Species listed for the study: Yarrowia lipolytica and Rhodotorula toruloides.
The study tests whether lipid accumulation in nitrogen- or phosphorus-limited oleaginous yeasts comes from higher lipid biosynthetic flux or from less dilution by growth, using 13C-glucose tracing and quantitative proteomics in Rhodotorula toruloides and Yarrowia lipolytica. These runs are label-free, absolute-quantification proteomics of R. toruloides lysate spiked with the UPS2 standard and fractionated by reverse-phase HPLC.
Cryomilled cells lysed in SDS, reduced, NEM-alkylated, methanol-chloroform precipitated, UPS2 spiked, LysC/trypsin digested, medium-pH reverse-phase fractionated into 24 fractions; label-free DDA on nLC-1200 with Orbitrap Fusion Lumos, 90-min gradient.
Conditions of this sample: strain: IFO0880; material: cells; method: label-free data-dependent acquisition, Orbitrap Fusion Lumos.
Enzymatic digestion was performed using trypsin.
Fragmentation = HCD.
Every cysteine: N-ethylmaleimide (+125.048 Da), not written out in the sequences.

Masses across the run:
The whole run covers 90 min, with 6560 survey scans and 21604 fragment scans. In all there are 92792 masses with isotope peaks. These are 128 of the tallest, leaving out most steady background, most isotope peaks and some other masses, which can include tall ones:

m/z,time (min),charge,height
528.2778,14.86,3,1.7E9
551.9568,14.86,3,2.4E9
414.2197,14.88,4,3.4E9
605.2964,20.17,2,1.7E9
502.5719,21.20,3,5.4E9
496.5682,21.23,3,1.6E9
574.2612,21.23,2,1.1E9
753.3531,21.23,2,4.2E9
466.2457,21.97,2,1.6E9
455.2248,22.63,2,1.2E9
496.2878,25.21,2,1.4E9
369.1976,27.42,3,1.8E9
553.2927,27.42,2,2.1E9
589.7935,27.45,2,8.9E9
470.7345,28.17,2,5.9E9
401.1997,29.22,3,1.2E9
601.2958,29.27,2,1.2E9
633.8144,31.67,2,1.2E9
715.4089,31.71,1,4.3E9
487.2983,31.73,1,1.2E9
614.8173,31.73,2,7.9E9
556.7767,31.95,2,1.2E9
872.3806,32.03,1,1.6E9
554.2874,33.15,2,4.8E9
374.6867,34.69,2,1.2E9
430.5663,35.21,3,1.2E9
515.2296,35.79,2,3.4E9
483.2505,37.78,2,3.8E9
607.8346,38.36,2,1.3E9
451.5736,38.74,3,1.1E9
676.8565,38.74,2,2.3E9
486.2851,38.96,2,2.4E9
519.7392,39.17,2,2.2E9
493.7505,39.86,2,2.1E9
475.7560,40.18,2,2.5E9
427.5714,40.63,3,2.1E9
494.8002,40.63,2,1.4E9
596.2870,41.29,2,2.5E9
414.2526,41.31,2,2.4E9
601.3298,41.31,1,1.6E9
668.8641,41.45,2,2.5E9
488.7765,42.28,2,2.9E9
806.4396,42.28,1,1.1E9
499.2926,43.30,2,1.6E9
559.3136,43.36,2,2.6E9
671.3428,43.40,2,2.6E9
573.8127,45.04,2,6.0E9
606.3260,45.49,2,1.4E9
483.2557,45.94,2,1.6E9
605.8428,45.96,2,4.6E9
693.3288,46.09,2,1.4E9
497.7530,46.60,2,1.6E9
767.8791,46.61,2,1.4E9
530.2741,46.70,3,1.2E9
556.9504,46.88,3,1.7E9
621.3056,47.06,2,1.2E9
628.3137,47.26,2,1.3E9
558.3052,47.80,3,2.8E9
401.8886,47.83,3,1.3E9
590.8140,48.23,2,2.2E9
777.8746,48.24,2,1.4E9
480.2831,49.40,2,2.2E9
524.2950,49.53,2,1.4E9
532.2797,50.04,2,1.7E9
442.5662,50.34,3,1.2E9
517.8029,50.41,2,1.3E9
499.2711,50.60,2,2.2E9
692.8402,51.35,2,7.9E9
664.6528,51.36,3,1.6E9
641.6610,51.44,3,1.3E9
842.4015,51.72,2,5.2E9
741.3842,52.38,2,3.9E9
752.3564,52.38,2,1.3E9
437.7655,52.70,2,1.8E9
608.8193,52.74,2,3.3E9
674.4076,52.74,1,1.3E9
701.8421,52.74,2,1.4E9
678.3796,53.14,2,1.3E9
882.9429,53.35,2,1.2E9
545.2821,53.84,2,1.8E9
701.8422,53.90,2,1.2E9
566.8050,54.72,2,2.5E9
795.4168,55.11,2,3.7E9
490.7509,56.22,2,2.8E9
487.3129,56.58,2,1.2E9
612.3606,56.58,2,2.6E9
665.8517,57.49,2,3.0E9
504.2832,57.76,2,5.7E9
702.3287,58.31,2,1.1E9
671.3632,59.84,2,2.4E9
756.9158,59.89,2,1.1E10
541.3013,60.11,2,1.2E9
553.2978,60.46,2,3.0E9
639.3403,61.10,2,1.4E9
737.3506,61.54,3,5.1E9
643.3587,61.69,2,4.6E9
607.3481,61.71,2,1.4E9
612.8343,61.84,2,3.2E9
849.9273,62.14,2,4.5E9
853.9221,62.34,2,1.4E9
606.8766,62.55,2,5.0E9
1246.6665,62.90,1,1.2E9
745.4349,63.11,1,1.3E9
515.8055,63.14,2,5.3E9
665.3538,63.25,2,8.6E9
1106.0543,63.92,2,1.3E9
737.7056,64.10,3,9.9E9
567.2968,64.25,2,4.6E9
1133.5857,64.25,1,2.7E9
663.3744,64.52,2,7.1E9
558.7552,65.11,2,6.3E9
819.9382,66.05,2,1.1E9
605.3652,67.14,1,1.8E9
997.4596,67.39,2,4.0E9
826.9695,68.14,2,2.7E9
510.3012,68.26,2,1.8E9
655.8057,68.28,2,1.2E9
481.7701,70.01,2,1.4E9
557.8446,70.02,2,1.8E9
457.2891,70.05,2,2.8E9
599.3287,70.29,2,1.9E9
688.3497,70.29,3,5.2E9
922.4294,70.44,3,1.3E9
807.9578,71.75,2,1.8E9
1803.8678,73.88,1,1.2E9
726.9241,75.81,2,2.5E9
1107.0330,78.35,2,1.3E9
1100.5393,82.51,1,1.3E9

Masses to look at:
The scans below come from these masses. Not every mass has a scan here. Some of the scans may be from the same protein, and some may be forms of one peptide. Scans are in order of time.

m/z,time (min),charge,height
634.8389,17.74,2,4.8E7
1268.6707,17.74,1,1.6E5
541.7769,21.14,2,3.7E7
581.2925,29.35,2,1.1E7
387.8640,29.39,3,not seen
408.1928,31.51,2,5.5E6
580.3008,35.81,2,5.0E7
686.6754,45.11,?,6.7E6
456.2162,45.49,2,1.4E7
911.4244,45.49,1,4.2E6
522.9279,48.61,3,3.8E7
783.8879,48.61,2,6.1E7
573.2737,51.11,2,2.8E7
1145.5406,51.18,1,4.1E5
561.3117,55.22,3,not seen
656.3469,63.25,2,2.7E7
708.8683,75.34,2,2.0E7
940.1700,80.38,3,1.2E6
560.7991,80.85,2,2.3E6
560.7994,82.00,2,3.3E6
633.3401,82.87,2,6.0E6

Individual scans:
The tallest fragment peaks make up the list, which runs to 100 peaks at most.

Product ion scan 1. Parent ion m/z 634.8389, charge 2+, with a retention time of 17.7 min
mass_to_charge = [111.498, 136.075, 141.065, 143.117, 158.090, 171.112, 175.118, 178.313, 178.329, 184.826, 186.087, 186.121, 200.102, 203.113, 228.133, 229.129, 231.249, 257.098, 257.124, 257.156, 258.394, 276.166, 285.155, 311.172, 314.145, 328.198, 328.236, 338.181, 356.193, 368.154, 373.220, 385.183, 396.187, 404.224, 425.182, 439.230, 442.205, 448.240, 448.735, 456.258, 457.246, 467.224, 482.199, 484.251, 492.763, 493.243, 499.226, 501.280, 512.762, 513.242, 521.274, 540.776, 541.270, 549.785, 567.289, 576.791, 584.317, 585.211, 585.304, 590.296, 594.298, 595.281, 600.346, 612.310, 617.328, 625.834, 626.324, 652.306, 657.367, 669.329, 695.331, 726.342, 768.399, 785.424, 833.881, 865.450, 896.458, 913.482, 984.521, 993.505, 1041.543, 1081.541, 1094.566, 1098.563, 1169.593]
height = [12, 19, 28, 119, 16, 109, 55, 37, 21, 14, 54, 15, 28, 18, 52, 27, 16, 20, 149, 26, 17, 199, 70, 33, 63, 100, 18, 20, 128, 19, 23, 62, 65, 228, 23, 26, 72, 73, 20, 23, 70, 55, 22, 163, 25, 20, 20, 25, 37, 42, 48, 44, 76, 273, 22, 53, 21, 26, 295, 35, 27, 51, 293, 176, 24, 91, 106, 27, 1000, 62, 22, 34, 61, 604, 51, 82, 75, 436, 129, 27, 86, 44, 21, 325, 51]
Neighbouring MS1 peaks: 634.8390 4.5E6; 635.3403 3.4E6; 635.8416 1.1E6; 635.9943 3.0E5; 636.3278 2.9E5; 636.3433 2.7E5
Peak assignments:
175.118	y1
276.166	y2
404.224	y3
600.346	y5
657.367	y6
785.424	y7
913.482	y8
457.246	y8++
984.521	y9
492.763	y9++
1041.543	y10
521.274	y10++
1098.563	y11
549.785	y11++
1169.593	y12
585.304	y12++
171.112	b2
228.133	b3
285.155	b4
356.193	b5
484.251	b6
612.310	b7
669.329	b8
865.450	b10
993.505	b11
1094.566	b12
158.090	y1-NH3
768.399	y7-NH3
896.458	y8-NH3
448.240	y8-H2O++
448.735	y8-NH3++
512.762	y10-NH3++
1081.541	y11-NH3
540.776	y11-H2O++
541.270	y11-NH3++
576.791	y12-NH3++
338.181	b5-H2O
467.224	b6-NH3
594.298	b7-H2O
595.281	b7-NH3
652.306	b8-NH3
143.117	a2
328.198	a5
456.258	a6
584.317	a7
625.834	prec-H2O++
626.324	prec-NH3++
186.087	int QG
200.102	int AQ
229.129	int QQ-CO
257.124	int QQ
314.145	int QQG
385.183	int GAQQ
Candidates, best first:
1. VAGGAQQGPVQTR: firm
Protein: DNA polymerase (FGENESH: predicted gene_1.226, A0A0K3C7E2)

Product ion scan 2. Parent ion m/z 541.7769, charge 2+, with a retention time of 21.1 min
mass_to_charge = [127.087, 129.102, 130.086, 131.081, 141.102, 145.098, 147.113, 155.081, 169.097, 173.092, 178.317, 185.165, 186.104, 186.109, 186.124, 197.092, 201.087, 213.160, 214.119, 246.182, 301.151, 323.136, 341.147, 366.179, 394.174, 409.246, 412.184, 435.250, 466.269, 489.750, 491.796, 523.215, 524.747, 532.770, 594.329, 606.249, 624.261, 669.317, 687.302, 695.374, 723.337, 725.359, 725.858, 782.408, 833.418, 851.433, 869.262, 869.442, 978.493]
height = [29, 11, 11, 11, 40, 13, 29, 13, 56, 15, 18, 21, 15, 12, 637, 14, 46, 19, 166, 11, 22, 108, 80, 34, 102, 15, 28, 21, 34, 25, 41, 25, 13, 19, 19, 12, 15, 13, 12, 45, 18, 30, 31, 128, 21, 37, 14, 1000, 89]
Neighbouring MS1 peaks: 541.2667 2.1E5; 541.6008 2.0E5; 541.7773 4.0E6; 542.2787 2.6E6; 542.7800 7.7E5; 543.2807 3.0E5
Peak assignments:
147.113	y1
246.182	y2
409.246	y3
466.269	y4
594.329	y5
695.374	y6
782.408	y7
869.442	y8
214.119	b2
301.151	b3
129.102	y1-H2O
130.086	y1-NH3
851.433	y8-H2O
197.092	b2-NH3
186.124	a2
532.770	prec-H2O++
Candidates, best first:
1. NVSSTQGYVK: firm
Protein: DNA polymerase (FGENESH: predicted gene_1.226, A0A0K3C7E2)

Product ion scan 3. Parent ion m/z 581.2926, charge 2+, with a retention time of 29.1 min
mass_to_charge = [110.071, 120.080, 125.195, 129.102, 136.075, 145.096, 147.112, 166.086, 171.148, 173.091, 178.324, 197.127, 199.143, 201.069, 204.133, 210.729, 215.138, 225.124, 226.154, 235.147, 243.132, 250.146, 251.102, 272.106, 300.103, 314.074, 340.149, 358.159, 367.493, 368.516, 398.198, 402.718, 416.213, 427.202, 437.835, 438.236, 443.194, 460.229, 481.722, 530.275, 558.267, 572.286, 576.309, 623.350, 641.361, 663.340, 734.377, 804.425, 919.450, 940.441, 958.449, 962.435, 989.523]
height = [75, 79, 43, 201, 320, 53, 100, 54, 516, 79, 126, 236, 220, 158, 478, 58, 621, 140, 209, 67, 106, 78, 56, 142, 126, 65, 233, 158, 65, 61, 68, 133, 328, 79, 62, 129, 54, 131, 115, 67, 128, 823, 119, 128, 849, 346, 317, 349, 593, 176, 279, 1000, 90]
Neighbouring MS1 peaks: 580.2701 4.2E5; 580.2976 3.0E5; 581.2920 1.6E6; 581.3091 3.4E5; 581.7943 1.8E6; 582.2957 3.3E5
Peak assignments:
147.112	y1
204.133	y2
416.213	y4
641.361	y6
804.425	y7
402.718	y7++
919.450	y8
460.229	y8++
243.132	b2
358.159	b3
958.449	b8
129.102	y1-H2O
398.198	y4-H2O
623.350	y6-H2O
225.124	b2-H2O
340.149	b3-H2O
940.441	b8-H2O
215.138	a2
572.286	prec-H2O++
226.154	int PK
438.236	int PKPD
136.075	imm Y
Candidates, best first:
1. EIDYPKPDGK: firm
Protein: electron-transferring-flavoprotein dehydrogenase (FGENESH: predicted gene_12.135, A0A0K3CKC2)

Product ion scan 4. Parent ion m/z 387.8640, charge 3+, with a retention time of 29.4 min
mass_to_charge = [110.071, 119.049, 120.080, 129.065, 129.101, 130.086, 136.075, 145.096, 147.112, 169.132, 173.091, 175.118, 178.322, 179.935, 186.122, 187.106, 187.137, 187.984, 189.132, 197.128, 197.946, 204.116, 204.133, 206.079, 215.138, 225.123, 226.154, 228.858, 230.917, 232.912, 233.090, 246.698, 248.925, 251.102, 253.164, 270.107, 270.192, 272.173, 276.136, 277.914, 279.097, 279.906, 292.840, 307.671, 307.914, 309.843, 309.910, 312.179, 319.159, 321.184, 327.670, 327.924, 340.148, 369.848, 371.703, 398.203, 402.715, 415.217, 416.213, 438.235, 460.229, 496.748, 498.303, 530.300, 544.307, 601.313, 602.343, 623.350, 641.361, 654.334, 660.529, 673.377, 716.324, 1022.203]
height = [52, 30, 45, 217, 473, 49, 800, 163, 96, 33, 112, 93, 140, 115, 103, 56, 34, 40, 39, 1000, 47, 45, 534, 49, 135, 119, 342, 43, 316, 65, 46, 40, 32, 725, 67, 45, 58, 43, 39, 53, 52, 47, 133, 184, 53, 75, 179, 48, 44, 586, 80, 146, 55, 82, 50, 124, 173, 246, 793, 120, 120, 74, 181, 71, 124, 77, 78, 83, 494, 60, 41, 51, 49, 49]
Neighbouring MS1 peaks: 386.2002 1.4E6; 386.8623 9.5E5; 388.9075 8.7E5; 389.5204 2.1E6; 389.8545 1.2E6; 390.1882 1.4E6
The same neutral mass as scan 3, at another charge and at about the same time. The peaks in common include that scan's y1, y2, y4, y6, y7++ and y8++.
Peak assignments:
147.112	y1
204.133	y2
319.159	y3
416.213	y4
544.307	y5
641.361	y6
321.184	y6++
402.715	y7++
460.229	y8++
129.101	y1-H2O
130.086	y1-NH3
186.122	y2-H2O
187.106	y2-NH3
398.203	y4-H2O
623.350	y6-H2O
312.179	y6-H2O++
225.123	b2-H2O
340.148	b3-H2O
215.138	a2
270.107	int PDG
438.235	int PKPD
136.075	imm Y
Candidates, best first:
1. EIDYPKPDGK: firm
Protein: electron-transferring-flavoprotein dehydrogenase (FGENESH: predicted gene_12.135, A0A0K3CKC2)

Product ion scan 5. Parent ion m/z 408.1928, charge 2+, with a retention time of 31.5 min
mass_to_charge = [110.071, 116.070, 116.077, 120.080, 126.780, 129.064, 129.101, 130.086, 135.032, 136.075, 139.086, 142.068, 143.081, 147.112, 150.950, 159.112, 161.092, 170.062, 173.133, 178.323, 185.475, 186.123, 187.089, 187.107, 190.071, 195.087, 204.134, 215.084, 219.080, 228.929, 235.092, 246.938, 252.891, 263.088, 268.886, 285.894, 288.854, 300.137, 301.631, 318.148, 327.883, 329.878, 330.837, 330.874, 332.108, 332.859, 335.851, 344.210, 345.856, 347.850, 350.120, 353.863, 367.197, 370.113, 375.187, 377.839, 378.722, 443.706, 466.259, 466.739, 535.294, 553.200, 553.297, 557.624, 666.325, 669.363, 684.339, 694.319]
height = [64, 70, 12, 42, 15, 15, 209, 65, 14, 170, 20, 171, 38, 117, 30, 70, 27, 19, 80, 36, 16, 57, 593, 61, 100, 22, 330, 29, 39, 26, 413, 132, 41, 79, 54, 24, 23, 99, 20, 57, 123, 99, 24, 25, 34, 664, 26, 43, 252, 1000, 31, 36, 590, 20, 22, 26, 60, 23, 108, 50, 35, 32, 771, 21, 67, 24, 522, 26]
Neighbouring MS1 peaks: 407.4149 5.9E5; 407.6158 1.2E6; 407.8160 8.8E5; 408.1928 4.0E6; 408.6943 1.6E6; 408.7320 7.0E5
Peak assignments:
147.112	y1
204.134	y2
367.197	y3
553.297	y5
684.339	y6
263.088	b2
350.120	b3
129.101	y1-H2O
130.086	y1-NH3
186.123	y2-H2O
187.107	y2-NH3
666.325	y6-H2O
332.108	b3-H2O
235.092	a2
219.080	int MS
300.137	int MSV-H2O
318.148	int MSV
136.075	imm Y
Candidates, best first:
1. MMSVYGK: firm
Protein: DNA polymerase (FGENESH: predicted gene_1.226, A0A0K3C7E2)

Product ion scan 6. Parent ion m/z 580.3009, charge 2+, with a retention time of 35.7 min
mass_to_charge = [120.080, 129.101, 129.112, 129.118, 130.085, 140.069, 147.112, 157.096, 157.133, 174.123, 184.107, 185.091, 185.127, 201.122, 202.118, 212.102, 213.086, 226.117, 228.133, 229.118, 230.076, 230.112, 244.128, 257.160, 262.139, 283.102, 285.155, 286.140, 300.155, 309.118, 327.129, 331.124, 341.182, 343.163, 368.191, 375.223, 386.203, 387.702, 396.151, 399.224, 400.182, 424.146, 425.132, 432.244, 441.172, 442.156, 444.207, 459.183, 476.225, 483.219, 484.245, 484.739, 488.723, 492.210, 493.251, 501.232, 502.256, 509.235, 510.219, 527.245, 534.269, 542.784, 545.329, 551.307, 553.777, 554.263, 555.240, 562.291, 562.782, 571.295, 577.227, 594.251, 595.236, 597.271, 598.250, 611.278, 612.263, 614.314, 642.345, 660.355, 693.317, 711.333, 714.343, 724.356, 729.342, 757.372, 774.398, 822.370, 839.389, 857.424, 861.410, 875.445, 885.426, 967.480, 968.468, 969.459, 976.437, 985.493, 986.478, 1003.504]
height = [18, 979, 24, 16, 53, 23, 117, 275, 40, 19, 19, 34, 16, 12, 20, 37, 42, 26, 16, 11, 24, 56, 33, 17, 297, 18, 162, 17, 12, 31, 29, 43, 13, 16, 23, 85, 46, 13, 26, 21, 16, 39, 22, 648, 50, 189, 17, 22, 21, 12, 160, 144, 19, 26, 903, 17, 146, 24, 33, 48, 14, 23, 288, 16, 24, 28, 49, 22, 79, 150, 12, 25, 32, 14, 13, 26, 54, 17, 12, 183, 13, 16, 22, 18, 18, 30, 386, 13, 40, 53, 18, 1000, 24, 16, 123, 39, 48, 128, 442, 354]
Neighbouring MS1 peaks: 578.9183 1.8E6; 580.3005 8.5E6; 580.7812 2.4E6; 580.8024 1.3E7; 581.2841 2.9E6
Peak assignments:
147.112	y1
262.139	y2
375.223	y3
432.244	y4
545.329	y5
660.355	y6
774.398	y7
387.702	y7++
875.445	y8
1003.504	y9
502.256	y9++
157.096	b2
285.155	b3
386.203	b4
130.085	y1-NH3
244.128	y2-H2O
642.345	y6-H2O
757.372	y7-NH3
985.493	y9-H2O
986.478	y9-NH3
493.251	y9-H2O++
542.784	y10-H2O++
368.191	b4-H2O
483.219	b5-NH3
598.250	b6-NH3
711.333	b7-NH3
129.101	a2
257.160	a3
571.295	prec-H2O++
201.122	int DI-CO
202.118	int QT-CO
212.102	int QT-H2O
228.133	int VQ
229.118	int DI
230.076	int ND
230.112	int QT
286.140	int DIG
331.124	int TND
343.163	int NDI
399.224	int DIGL
400.182	int NDIG
444.207	int TNDI
459.183	int QTND
Candidates, best first:
1. GVQTNDIGLDK: firm
Protein: electron-transferring-flavoprotein dehydrogenase (FGENESH: predicted gene_12.135, A0A0K3CKC2)

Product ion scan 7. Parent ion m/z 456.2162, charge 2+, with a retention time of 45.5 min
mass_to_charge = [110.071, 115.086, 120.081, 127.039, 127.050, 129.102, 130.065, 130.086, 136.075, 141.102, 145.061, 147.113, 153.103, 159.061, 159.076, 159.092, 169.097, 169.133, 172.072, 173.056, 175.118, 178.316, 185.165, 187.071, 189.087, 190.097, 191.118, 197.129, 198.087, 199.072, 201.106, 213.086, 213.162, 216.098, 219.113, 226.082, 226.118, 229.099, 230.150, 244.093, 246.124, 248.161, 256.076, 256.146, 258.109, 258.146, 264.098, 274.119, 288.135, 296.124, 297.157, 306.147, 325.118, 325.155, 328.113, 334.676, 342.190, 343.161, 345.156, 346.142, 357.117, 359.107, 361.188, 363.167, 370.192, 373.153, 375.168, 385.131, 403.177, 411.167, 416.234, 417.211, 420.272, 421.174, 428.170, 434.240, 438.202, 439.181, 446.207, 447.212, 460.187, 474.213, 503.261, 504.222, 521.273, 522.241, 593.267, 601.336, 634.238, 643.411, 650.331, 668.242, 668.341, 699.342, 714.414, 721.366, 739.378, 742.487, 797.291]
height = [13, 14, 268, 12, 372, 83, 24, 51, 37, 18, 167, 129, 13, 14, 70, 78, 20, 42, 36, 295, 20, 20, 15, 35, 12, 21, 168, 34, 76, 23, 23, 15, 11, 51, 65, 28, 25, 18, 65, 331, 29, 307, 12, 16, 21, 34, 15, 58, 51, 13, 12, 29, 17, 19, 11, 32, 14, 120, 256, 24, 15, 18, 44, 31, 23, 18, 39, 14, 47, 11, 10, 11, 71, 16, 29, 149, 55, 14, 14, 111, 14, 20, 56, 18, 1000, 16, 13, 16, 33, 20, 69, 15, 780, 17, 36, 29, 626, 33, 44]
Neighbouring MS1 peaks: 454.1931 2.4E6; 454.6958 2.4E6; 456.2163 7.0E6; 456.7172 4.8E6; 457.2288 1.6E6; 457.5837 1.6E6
Peak assignments:
147.113	y1
248.161	y2
434.240	y3
521.273	y4
668.341	y5
334.676	y5++
739.378	y6
370.192	y6++
173.056	b2
244.093	b3
129.102	y1-H2O
130.086	y1-NH3
230.150	y2-H2O
416.234	y3-H2O
417.211	y3-NH3
503.261	y4-H2O
650.331	y5-H2O
721.366	y6-H2O
361.188	y6-H2O++
226.082	b3-H2O
373.153	b4-H2O
460.187	b5-H2O
145.061	a2
216.098	a3
447.212	prec-H2O++
159.076	int DA-CO
187.071	int DA
191.118	int AF-CO
219.113	int AF
246.124	int SW-CO
274.119	int SW
288.135	int WT
306.147	int AFS
375.168	int SWT
421.174	int DAFS
120.081	imm F
159.092	imm W
Candidates, best first:
1. GDAFSWTK: good
Protein: DNA polymerase (FGENESH: predicted gene_1.226, A0A0K3C7E2)

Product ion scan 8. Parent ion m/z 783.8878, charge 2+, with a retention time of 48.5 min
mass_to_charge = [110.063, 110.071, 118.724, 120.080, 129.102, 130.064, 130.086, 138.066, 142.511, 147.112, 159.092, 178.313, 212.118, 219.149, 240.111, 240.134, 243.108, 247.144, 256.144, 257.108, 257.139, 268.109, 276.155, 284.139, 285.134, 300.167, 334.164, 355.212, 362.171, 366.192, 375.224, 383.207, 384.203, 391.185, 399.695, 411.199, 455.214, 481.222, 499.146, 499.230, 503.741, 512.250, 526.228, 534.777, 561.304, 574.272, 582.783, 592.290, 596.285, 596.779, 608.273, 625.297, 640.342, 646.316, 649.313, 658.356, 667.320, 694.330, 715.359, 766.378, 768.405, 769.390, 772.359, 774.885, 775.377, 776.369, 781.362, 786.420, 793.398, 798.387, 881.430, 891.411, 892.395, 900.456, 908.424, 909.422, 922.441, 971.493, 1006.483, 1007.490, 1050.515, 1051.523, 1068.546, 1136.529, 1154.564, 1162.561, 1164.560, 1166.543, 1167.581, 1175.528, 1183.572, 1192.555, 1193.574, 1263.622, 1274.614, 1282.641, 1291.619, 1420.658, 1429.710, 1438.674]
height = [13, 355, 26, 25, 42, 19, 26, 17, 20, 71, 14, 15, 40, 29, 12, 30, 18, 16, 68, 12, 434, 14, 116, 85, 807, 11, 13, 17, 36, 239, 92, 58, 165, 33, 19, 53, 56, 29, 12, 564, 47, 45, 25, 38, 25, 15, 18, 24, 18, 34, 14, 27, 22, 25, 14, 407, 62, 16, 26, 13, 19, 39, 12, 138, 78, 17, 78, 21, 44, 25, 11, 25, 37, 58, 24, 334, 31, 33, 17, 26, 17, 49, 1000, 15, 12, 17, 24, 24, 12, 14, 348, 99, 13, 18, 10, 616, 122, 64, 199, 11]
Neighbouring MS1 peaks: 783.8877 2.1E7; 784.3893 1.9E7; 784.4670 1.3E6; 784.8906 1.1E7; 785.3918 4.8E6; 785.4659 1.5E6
Peak assignments:
147.112	y1
276.155	y2
375.224	y3
561.304	y4
658.356	y5
786.420	y6
900.456	y7
971.493	y8
1068.546	y9
534.777	y9++
1183.572	y10
592.290	y10++
1282.641	y11
1429.710	y12
715.359	y12++
285.134	b2
384.203	b3
499.230	b4
596.285	b5
667.320	b6
334.164	b6++
781.362	b7
391.185	b7++
909.422	b8
455.214	b8++
1006.483	b9
503.741	b9++
1192.555	b10
596.779	b10++
1291.619	b11
646.316	b11++
1420.658	b12
129.102	y1-H2O
130.086	y1-NH3
640.342	y5-H2O
768.405	y6-H2O
769.390	y6-NH3
1051.523	y9-NH3
1166.543	y10-NH3
366.192	b3-H2O
481.222	b4-H2O
649.313	b6-H2O
891.411	b8-H2O
892.395	b8-NH3
1175.528	b10-NH3
257.139	a2
881.430	a8
1164.560	a10
1263.622	a11
774.885	prec-H2O++
775.377	prec-NH3++
219.149	int FV-CO
243.108	int NQ
247.144	int FV
256.144	int PW-CO
284.139	int PW
362.171	int FVD
383.207	int PWV
411.199	int PANQ
512.250	int PWVE
694.330	int PANQPW
110.071	imm H
120.080	imm F
159.092	imm W
Candidates, best first:
1. HFVDPANQPWVEK: firm
Protein: Replication factor C subunit 2 (RHTO0S_07e07888g, A0A061B0S6)

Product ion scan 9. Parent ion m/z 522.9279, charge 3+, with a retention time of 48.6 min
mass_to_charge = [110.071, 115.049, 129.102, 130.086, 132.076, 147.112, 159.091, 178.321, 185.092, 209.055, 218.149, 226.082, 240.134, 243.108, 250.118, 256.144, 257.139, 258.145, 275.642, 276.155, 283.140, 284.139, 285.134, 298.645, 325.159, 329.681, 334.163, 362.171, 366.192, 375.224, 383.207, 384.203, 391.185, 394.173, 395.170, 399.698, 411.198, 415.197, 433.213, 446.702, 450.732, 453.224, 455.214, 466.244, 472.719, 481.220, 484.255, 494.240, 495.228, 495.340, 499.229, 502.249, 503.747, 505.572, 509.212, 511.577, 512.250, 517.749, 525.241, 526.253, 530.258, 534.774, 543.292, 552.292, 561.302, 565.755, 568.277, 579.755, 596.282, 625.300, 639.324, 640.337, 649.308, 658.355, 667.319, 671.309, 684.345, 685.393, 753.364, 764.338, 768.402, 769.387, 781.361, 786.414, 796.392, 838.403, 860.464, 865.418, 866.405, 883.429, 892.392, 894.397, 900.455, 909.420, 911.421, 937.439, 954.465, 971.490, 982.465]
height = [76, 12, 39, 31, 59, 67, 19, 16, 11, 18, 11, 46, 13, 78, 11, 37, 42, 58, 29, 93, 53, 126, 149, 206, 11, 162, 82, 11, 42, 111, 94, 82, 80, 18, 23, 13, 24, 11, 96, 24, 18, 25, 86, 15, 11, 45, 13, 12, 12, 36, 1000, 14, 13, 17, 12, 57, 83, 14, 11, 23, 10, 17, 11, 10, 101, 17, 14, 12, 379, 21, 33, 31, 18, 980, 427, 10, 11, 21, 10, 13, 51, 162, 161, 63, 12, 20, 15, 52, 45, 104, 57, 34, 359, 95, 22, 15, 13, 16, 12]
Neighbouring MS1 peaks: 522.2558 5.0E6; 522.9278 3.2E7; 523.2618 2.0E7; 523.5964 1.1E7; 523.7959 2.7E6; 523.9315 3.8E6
Same neutral mass as scan 8, in a different charge state and at about the same time. The peaks in common include that scan's y2, y3, y4, y5, y6, y7, y8 and y9++.
Peak assignments:
147.112	y1
276.155	y2
375.224	y3
561.302	y4
658.355	y5
329.681	y5++
786.414	y6
900.455	y7
450.732	y7++
971.490	y8
534.774	y9++
285.134	b2
384.203	b3
499.229	b4
250.118	b4++
596.282	b5
298.645	b5++
667.319	b6
334.163	b6++
781.361	b7
391.185	b7++
909.420	b8
455.214	b8++
129.102	y1-H2O
130.086	y1-NH3
258.145	y2-H2O
543.292	y4-H2O
768.402	y6-H2O
769.387	y6-NH3
883.429	y7-NH3
954.465	y8-NH3
366.192	b3-H2O
481.220	b4-H2O
649.308	b6-H2O
325.159	b6-H2O++
764.338	b7-NH3
892.392	b8-NH3
446.702	b8-NH3++
495.228	b9-NH3++
257.139	a2
639.324	a6
753.364	a7
243.108	int NQ
256.144	int PW-CO
283.140	int PAN
284.139	int PW
362.171	int FVD
383.207	int PWV
411.198	int PANQ
415.197	int WVE
512.250	int PWVE
110.071	imm H
159.091	imm W
Candidates, best first:
1. HFVDPANQPWVEK: firm
Protein: Replication factor C subunit 2 (RHTO0S_07e07888g, A0A061B0S6)

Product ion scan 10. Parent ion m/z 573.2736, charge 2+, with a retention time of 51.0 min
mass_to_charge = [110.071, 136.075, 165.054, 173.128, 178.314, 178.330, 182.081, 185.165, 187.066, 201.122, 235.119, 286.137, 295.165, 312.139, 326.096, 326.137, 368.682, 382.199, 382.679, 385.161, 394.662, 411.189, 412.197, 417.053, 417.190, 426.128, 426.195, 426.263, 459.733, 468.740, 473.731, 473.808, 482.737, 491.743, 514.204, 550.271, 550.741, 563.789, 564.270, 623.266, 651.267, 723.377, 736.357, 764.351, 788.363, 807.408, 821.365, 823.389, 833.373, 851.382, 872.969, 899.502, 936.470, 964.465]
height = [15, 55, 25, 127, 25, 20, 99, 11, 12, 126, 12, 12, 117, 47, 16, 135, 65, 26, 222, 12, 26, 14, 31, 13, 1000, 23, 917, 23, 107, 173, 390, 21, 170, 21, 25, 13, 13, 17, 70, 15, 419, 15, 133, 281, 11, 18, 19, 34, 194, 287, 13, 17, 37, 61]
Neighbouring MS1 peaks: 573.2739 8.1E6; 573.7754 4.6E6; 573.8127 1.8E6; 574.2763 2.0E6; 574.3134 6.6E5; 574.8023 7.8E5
Peak assignments:
182.081	y1
295.165	y2
382.199	y3
385.161	b2
514.204	b3
651.267	b4
326.137	b4++
764.351	b5
382.679	b5++
851.382	b6
426.195	b6++
964.465	b7
482.737	b7++
833.373	b6-H2O
417.190	b6-H2O++
473.731	b7-H2O++
736.357	a5
823.389	a6
936.470	a7
564.270	prec-H2O++
173.128	int IS-CO
201.122	int IS
110.071	imm H
136.075	imm Y
Candidates, best first:
1. CREHISIY: firm
Protein: RHTO0S16e04984g1_1 (RHTO0S_16e04984g, A0A061BEA5)

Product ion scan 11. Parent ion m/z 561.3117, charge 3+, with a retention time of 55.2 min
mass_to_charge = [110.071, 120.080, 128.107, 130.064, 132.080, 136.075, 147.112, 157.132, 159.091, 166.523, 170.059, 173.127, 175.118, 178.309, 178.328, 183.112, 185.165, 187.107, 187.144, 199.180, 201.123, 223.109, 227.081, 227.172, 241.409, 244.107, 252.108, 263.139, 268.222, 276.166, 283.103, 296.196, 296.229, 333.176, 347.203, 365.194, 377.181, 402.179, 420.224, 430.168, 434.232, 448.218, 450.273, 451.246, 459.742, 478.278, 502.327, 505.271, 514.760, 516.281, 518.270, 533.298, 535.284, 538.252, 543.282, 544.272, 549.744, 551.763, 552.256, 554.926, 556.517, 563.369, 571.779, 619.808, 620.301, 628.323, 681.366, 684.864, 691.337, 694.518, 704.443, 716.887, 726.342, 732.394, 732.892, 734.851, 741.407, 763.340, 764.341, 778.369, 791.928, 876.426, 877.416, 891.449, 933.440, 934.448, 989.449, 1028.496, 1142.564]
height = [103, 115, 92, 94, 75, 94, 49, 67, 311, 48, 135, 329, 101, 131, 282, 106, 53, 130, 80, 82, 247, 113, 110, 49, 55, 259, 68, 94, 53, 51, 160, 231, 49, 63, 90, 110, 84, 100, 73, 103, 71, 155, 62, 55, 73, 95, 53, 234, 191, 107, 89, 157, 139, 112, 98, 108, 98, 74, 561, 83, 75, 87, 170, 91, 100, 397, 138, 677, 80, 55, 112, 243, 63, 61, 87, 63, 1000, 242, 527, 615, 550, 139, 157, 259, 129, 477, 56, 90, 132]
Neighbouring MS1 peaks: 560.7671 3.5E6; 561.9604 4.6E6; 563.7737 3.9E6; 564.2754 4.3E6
Peak assignments:
175.118	y1
276.166	y2
347.203	y3
505.271	y5
620.301	y6
691.337	y7
778.369	y8
891.449	y9
1028.496	y10
514.760	y10++
1142.564	y11
571.779	y11++
628.323	y12++
684.864	y13++
741.407	y14++
791.928	y15++
201.123	b2
619.808	y12-NH3++
732.394	y14-H2O++
732.892	y14-NH3++
183.112	b2-H2O
296.196	b3-H2O
173.127	a2
252.108	int NH
365.194	int INH
478.278	int LINH
110.071	imm H
Candidates, best first:
1. VTLLINHISADGTATR: firm
Protein: Alcohol acetyltransferase (AAT19DRAFT_13960, A0A2T0AAA6)
Further peaks fit a co-eluting peptide: WGICTSATR/2 at m/z 560.27, with b2 244.107, y4 434.232, y5 535.284, y6 763.340, y7 876.426, y8 933.440

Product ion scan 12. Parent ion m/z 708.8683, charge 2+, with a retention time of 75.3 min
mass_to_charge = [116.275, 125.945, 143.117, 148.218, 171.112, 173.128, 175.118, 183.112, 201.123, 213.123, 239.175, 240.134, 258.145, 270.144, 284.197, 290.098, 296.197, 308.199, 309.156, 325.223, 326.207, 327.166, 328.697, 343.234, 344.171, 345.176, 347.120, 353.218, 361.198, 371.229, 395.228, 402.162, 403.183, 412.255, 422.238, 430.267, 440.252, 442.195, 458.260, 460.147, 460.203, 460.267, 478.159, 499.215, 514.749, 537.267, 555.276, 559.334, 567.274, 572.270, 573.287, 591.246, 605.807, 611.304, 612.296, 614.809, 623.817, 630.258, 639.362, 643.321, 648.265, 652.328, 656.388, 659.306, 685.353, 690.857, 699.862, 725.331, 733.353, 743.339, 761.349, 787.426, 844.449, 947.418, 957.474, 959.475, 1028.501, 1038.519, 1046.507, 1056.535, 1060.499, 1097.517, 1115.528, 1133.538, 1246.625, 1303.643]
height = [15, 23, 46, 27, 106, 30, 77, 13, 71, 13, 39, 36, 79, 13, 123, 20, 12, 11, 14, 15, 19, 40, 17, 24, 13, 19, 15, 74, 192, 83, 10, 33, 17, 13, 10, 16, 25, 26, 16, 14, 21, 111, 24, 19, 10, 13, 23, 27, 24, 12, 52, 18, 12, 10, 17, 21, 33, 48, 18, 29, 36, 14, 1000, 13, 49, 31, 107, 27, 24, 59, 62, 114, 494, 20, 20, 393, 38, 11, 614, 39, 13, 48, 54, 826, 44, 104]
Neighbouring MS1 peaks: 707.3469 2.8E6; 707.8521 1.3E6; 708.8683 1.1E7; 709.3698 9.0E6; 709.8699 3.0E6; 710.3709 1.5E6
Peak assignments:
175.118	y1
361.198	y2
460.267	y3
559.334	y4
656.388	y5
787.426	y6
844.449	y7
959.475	y8
1046.507	y9
1133.538	y10
567.274	y10++
1246.625	y11
623.817	y11++
1303.643	y12
652.328	y12++
171.112	b2
284.197	b3
371.229	b4
458.260	b5
573.287	b6
761.349	b8
957.474	b10
1056.535	b11
344.171	y2-NH3
639.362	y5-NH3
1028.501	y9-H2O
514.749	y9-H2O++
1115.528	y10-H2O
614.809	y11-H2O++
643.321	y12-H2O++
353.218	b4-H2O
440.252	b5-H2O
555.276	b6-H2O
612.296	b7-H2O
743.339	b8-H2O
1038.519	b11-H2O
143.117	a2
343.234	a4
430.267	a5
733.353	a8
699.862	prec-H2O++
173.128	int LS-CO
183.112	int LS-H2O
201.123	int LS
240.134	int GLS-H2O
258.145	int GLS
290.098	int SSD
296.197	int PVV
345.176	int GLSS
347.120	int SSDG
403.183	int LSSD
Candidates, best first:
1. LGLSSDGMPVVWR: firm
Protein: Alpha-1,2-mannosyltransferase (FGENESH: predicted gene_13.21, A0A0K3CPF5)

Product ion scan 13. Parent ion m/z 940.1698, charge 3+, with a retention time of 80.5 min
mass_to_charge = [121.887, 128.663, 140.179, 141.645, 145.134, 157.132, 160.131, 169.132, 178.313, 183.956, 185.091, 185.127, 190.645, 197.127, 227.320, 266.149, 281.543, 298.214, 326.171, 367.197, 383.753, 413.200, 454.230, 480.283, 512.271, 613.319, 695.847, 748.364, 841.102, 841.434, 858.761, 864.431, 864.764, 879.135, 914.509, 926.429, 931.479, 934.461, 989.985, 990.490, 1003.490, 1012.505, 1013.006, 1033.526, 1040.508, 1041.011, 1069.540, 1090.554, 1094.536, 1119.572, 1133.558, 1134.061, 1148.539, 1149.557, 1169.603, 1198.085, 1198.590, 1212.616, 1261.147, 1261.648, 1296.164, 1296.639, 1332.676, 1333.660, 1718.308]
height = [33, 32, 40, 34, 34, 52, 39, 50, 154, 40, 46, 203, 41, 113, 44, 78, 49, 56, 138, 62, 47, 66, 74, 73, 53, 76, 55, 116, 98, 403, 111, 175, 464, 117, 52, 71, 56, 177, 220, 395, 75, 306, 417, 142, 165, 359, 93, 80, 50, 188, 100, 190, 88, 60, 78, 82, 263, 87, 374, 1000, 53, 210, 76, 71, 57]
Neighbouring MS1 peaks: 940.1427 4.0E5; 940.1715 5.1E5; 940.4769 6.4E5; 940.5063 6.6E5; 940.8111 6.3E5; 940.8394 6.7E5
Peak assignments:
748.364	y7
934.461	y9
1033.526	y10
1012.505	y19++
1119.572	y21++
1212.616	y23++
1261.147	y24++
841.102	y24+++
185.127	b2
298.214	b3
1003.490	y19-H2O++
157.132	a2
1013.006	y19++ isotope
1261.648	y24++ isotope
Candidates, best first:
1. LALPSVTLPTALHEENVVSVSSTSPNR: good
Protein: Uncharacterized protein (FGENESH: predicted gene_7.472, A0A0K3CLZ6)

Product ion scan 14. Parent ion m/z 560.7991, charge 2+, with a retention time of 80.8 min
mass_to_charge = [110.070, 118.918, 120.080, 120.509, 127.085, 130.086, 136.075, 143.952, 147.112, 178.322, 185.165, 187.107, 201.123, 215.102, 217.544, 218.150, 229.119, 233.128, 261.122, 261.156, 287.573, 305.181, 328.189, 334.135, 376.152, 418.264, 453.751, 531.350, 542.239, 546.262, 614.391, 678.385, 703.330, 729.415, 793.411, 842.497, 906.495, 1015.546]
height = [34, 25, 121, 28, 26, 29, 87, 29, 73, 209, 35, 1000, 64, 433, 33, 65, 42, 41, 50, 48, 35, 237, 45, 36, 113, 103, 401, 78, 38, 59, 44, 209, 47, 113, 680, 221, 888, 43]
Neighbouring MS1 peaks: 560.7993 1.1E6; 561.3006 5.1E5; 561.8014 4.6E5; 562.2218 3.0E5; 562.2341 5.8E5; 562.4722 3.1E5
Peak assignments:
147.112	y1
218.150	y2
305.181	y3
418.264	y4
531.350	y5
678.385	y6
793.411	y7
906.495	y8
453.751	y8++
215.102	b2
328.189	b3
703.330	b6
130.086	y1-NH3
201.123	y2-NH3
729.415	y7-CH4SO
842.497	y8-CH4SO
187.107	a2
229.119	int LD
376.152	int LDM(ox)
Candidates, best first:
1. DVLDM(ox)ILSAK: firm
Protein: DNA polymerase (FGENESH: predicted gene_1.226, A0A0K3C7E2)

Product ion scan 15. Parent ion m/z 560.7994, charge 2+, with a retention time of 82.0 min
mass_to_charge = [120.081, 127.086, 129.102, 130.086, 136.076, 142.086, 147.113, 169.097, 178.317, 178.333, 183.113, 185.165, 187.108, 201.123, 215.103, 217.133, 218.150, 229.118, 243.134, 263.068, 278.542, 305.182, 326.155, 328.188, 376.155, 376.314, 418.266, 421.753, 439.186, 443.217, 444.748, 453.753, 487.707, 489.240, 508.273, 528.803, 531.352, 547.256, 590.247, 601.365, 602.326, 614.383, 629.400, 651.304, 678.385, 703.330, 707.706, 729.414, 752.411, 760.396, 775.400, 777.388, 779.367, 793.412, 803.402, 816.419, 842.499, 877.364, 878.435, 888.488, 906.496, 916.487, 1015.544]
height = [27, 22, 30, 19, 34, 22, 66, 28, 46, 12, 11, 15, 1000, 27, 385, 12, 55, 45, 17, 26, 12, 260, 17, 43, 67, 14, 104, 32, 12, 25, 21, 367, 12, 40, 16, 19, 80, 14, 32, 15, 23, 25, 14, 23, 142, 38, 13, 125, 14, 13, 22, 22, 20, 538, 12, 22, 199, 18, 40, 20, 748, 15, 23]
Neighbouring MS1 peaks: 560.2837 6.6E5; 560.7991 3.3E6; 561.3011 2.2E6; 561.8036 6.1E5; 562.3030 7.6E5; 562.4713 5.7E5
Same precursor as scan 14. Shared peaks include scan 14's y2, y3, y4, y5, y6, y7, y8 and y8++.
Peak assignments:
147.113	y1
218.150	y2
305.182	y3
418.266	y4
531.352	y5
678.385	y6
793.412	y7
906.496	y8
453.753	y8++
215.103	b2
328.188	b3
443.217	b4
590.247	b5
703.330	b6
816.419	b7
129.102	y1-H2O
130.086	y1-NH3
201.123	y2-NH3
729.414	y7-CH4SO
775.400	y7-H2O
842.499	y8-CH4SO
888.488	y8-H2O
421.753	y8-CH4SO++
444.748	y8-H2O++
187.108	a2
528.803	prec-CH4SO++
229.118	int LD
263.068	int DM(ox)
376.155	int LDM(ox)
489.240	int LDM(ox)I
Candidates, best first:
1. DVLDM(ox)ILSAK: firm
Protein: DNA polymerase (FGENESH: predicted gene_1.226, A0A0K3C7E2)

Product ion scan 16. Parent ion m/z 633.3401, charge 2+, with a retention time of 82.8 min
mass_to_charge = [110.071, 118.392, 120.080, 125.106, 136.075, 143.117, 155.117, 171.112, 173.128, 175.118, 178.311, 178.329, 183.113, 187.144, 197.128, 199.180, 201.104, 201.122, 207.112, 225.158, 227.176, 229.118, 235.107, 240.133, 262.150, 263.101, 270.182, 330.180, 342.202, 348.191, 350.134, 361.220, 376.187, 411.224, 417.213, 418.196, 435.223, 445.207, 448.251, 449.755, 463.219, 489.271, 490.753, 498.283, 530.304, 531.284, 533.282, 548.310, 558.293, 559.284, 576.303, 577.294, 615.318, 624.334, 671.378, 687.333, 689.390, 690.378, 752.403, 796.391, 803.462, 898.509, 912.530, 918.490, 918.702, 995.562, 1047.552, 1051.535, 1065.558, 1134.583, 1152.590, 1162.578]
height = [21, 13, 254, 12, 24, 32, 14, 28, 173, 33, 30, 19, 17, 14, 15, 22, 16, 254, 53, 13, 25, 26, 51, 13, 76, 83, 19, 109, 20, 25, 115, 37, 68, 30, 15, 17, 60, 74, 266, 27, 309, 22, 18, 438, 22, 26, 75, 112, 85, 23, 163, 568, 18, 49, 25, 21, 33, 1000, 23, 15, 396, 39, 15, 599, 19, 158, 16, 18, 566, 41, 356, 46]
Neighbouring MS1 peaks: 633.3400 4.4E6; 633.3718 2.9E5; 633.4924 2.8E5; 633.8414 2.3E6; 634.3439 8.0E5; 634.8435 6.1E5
Peak assignments:
175.118	y1
262.150	y2
361.220	y3
448.251	y4
577.294	y5
690.378	y6
803.462	y7
918.490	y8
1065.558	y9
533.282	y9++
1152.590	y10
201.122	b2
348.191	b3
463.219	b4
576.303	b5
689.390	b6
559.284	y5-H2O
1047.552	y9-H2O
1134.583	y10-H2O
183.113	b2-H2O
330.180	b3-H2O
445.207	b4-H2O
558.293	b5-H2O
671.378	b6-H2O
173.128	a2
435.223	a4
548.310	a5
624.334	prec-H2O++
199.180	int IL-CO
207.112	int SF-CO
227.176	int IL
229.118	int DI
235.107	int SF
263.101	int FD
342.202	int DIL
350.134	int SFD
376.187	int FDI
489.271	int FDIL
120.080	imm F
Candidates, best first:
1. LSFDILESVSR: firm
Protein: electron-transferring-flavoprotein dehydrogenase (FGENESH: predicted gene_12.135, A0A0K3CKC2)

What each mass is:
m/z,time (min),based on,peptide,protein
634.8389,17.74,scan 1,VAGGAQQGPVQTR,DNA polymerase (A0A0K3C7E2)
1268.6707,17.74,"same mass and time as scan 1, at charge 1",VAGGAQQGPVQTR,DNA polymerase (A0A0K3C7E2)
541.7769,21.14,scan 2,NVSSTQGYVK,DNA polymerase (A0A0K3C7E2)
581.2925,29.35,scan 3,EIDYPKPDGK,electron-transferring-flavoprotein dehydrogenase (A0A0K3CKC2)
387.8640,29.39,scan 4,EIDYPKPDGK,electron-transferring-flavoprotein dehydrogenase (A0A0K3CKC2)
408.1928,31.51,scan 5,MMSVYGK,DNA polymerase (A0A0K3C7E2)
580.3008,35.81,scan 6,GVQTNDIGLDK,electron-transferring-flavoprotein dehydrogenase (A0A0K3CKC2)
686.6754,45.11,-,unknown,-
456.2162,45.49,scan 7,GDAFSWTK,DNA polymerase (A0A0K3C7E2)
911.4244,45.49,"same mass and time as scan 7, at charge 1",GDAFSWTK,DNA polymerase (A0A0K3C7E2)
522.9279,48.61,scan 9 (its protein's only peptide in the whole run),HFVDPANQPWVEK,Replication factor C subunit 2 (A0A061B0S6) (rests on one peptide)
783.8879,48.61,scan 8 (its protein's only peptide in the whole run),HFVDPANQPWVEK,Replication factor C subunit 2 (A0A061B0S6) (rests on one peptide)
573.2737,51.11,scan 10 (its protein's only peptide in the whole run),CREHISIY,RHTO0S16e04984g1_1 (A0A061BEA5) (rests on one peptide)
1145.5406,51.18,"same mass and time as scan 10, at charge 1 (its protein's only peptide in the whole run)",CREHISIY,RHTO0S16e04984g1_1 (A0A061BEA5) (rests on one peptide)
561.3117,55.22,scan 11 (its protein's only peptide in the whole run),VTLLINHISADGTATR,Alcohol acetyltransferase (A0A2T0AAA6) (rests on one peptide)
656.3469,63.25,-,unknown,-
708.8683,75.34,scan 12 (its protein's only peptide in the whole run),LGLSSDGMPVVWR,"Alpha-1,2-mannosyltransferase (A0A0K3CPF5) (rests on one peptide)"
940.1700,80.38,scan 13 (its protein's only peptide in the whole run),LALPSVTLPTALHEENVVSVSSTSPNR,Uncharacterized protein (A0A0K3CLZ6) (rests on one peptide)
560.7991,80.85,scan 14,DVLDM(ox)ILSAK,DNA polymerase (A0A0K3C7E2)
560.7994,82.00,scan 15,DVLDM(ox)ILSAK,DNA polymerase (A0A0K3C7E2)
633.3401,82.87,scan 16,LSFDILESVSR,electron-transferring-flavoprotein dehydrogenase (A0A0K3CKC2)

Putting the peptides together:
- Scans 1, 2, 5, 7, 14 and 15: 5 peptides of DNA polymerase (FGENESH: predicted gene_1.226, A0A0K3C7E2). These scans cover residues 506-515, 594-601, 1193-1202, 1458-1464 and 1504-1516 of its 1555 residues.
- Scans 3, 4, 6 and 16: 3 peptides of electron-transferring-flavoprotein dehydrogenase (FGENESH: predicted gene_12.135, A0A0K3CKC2). These scans cover residues 284-294 and 576-596 of its 1648 residues.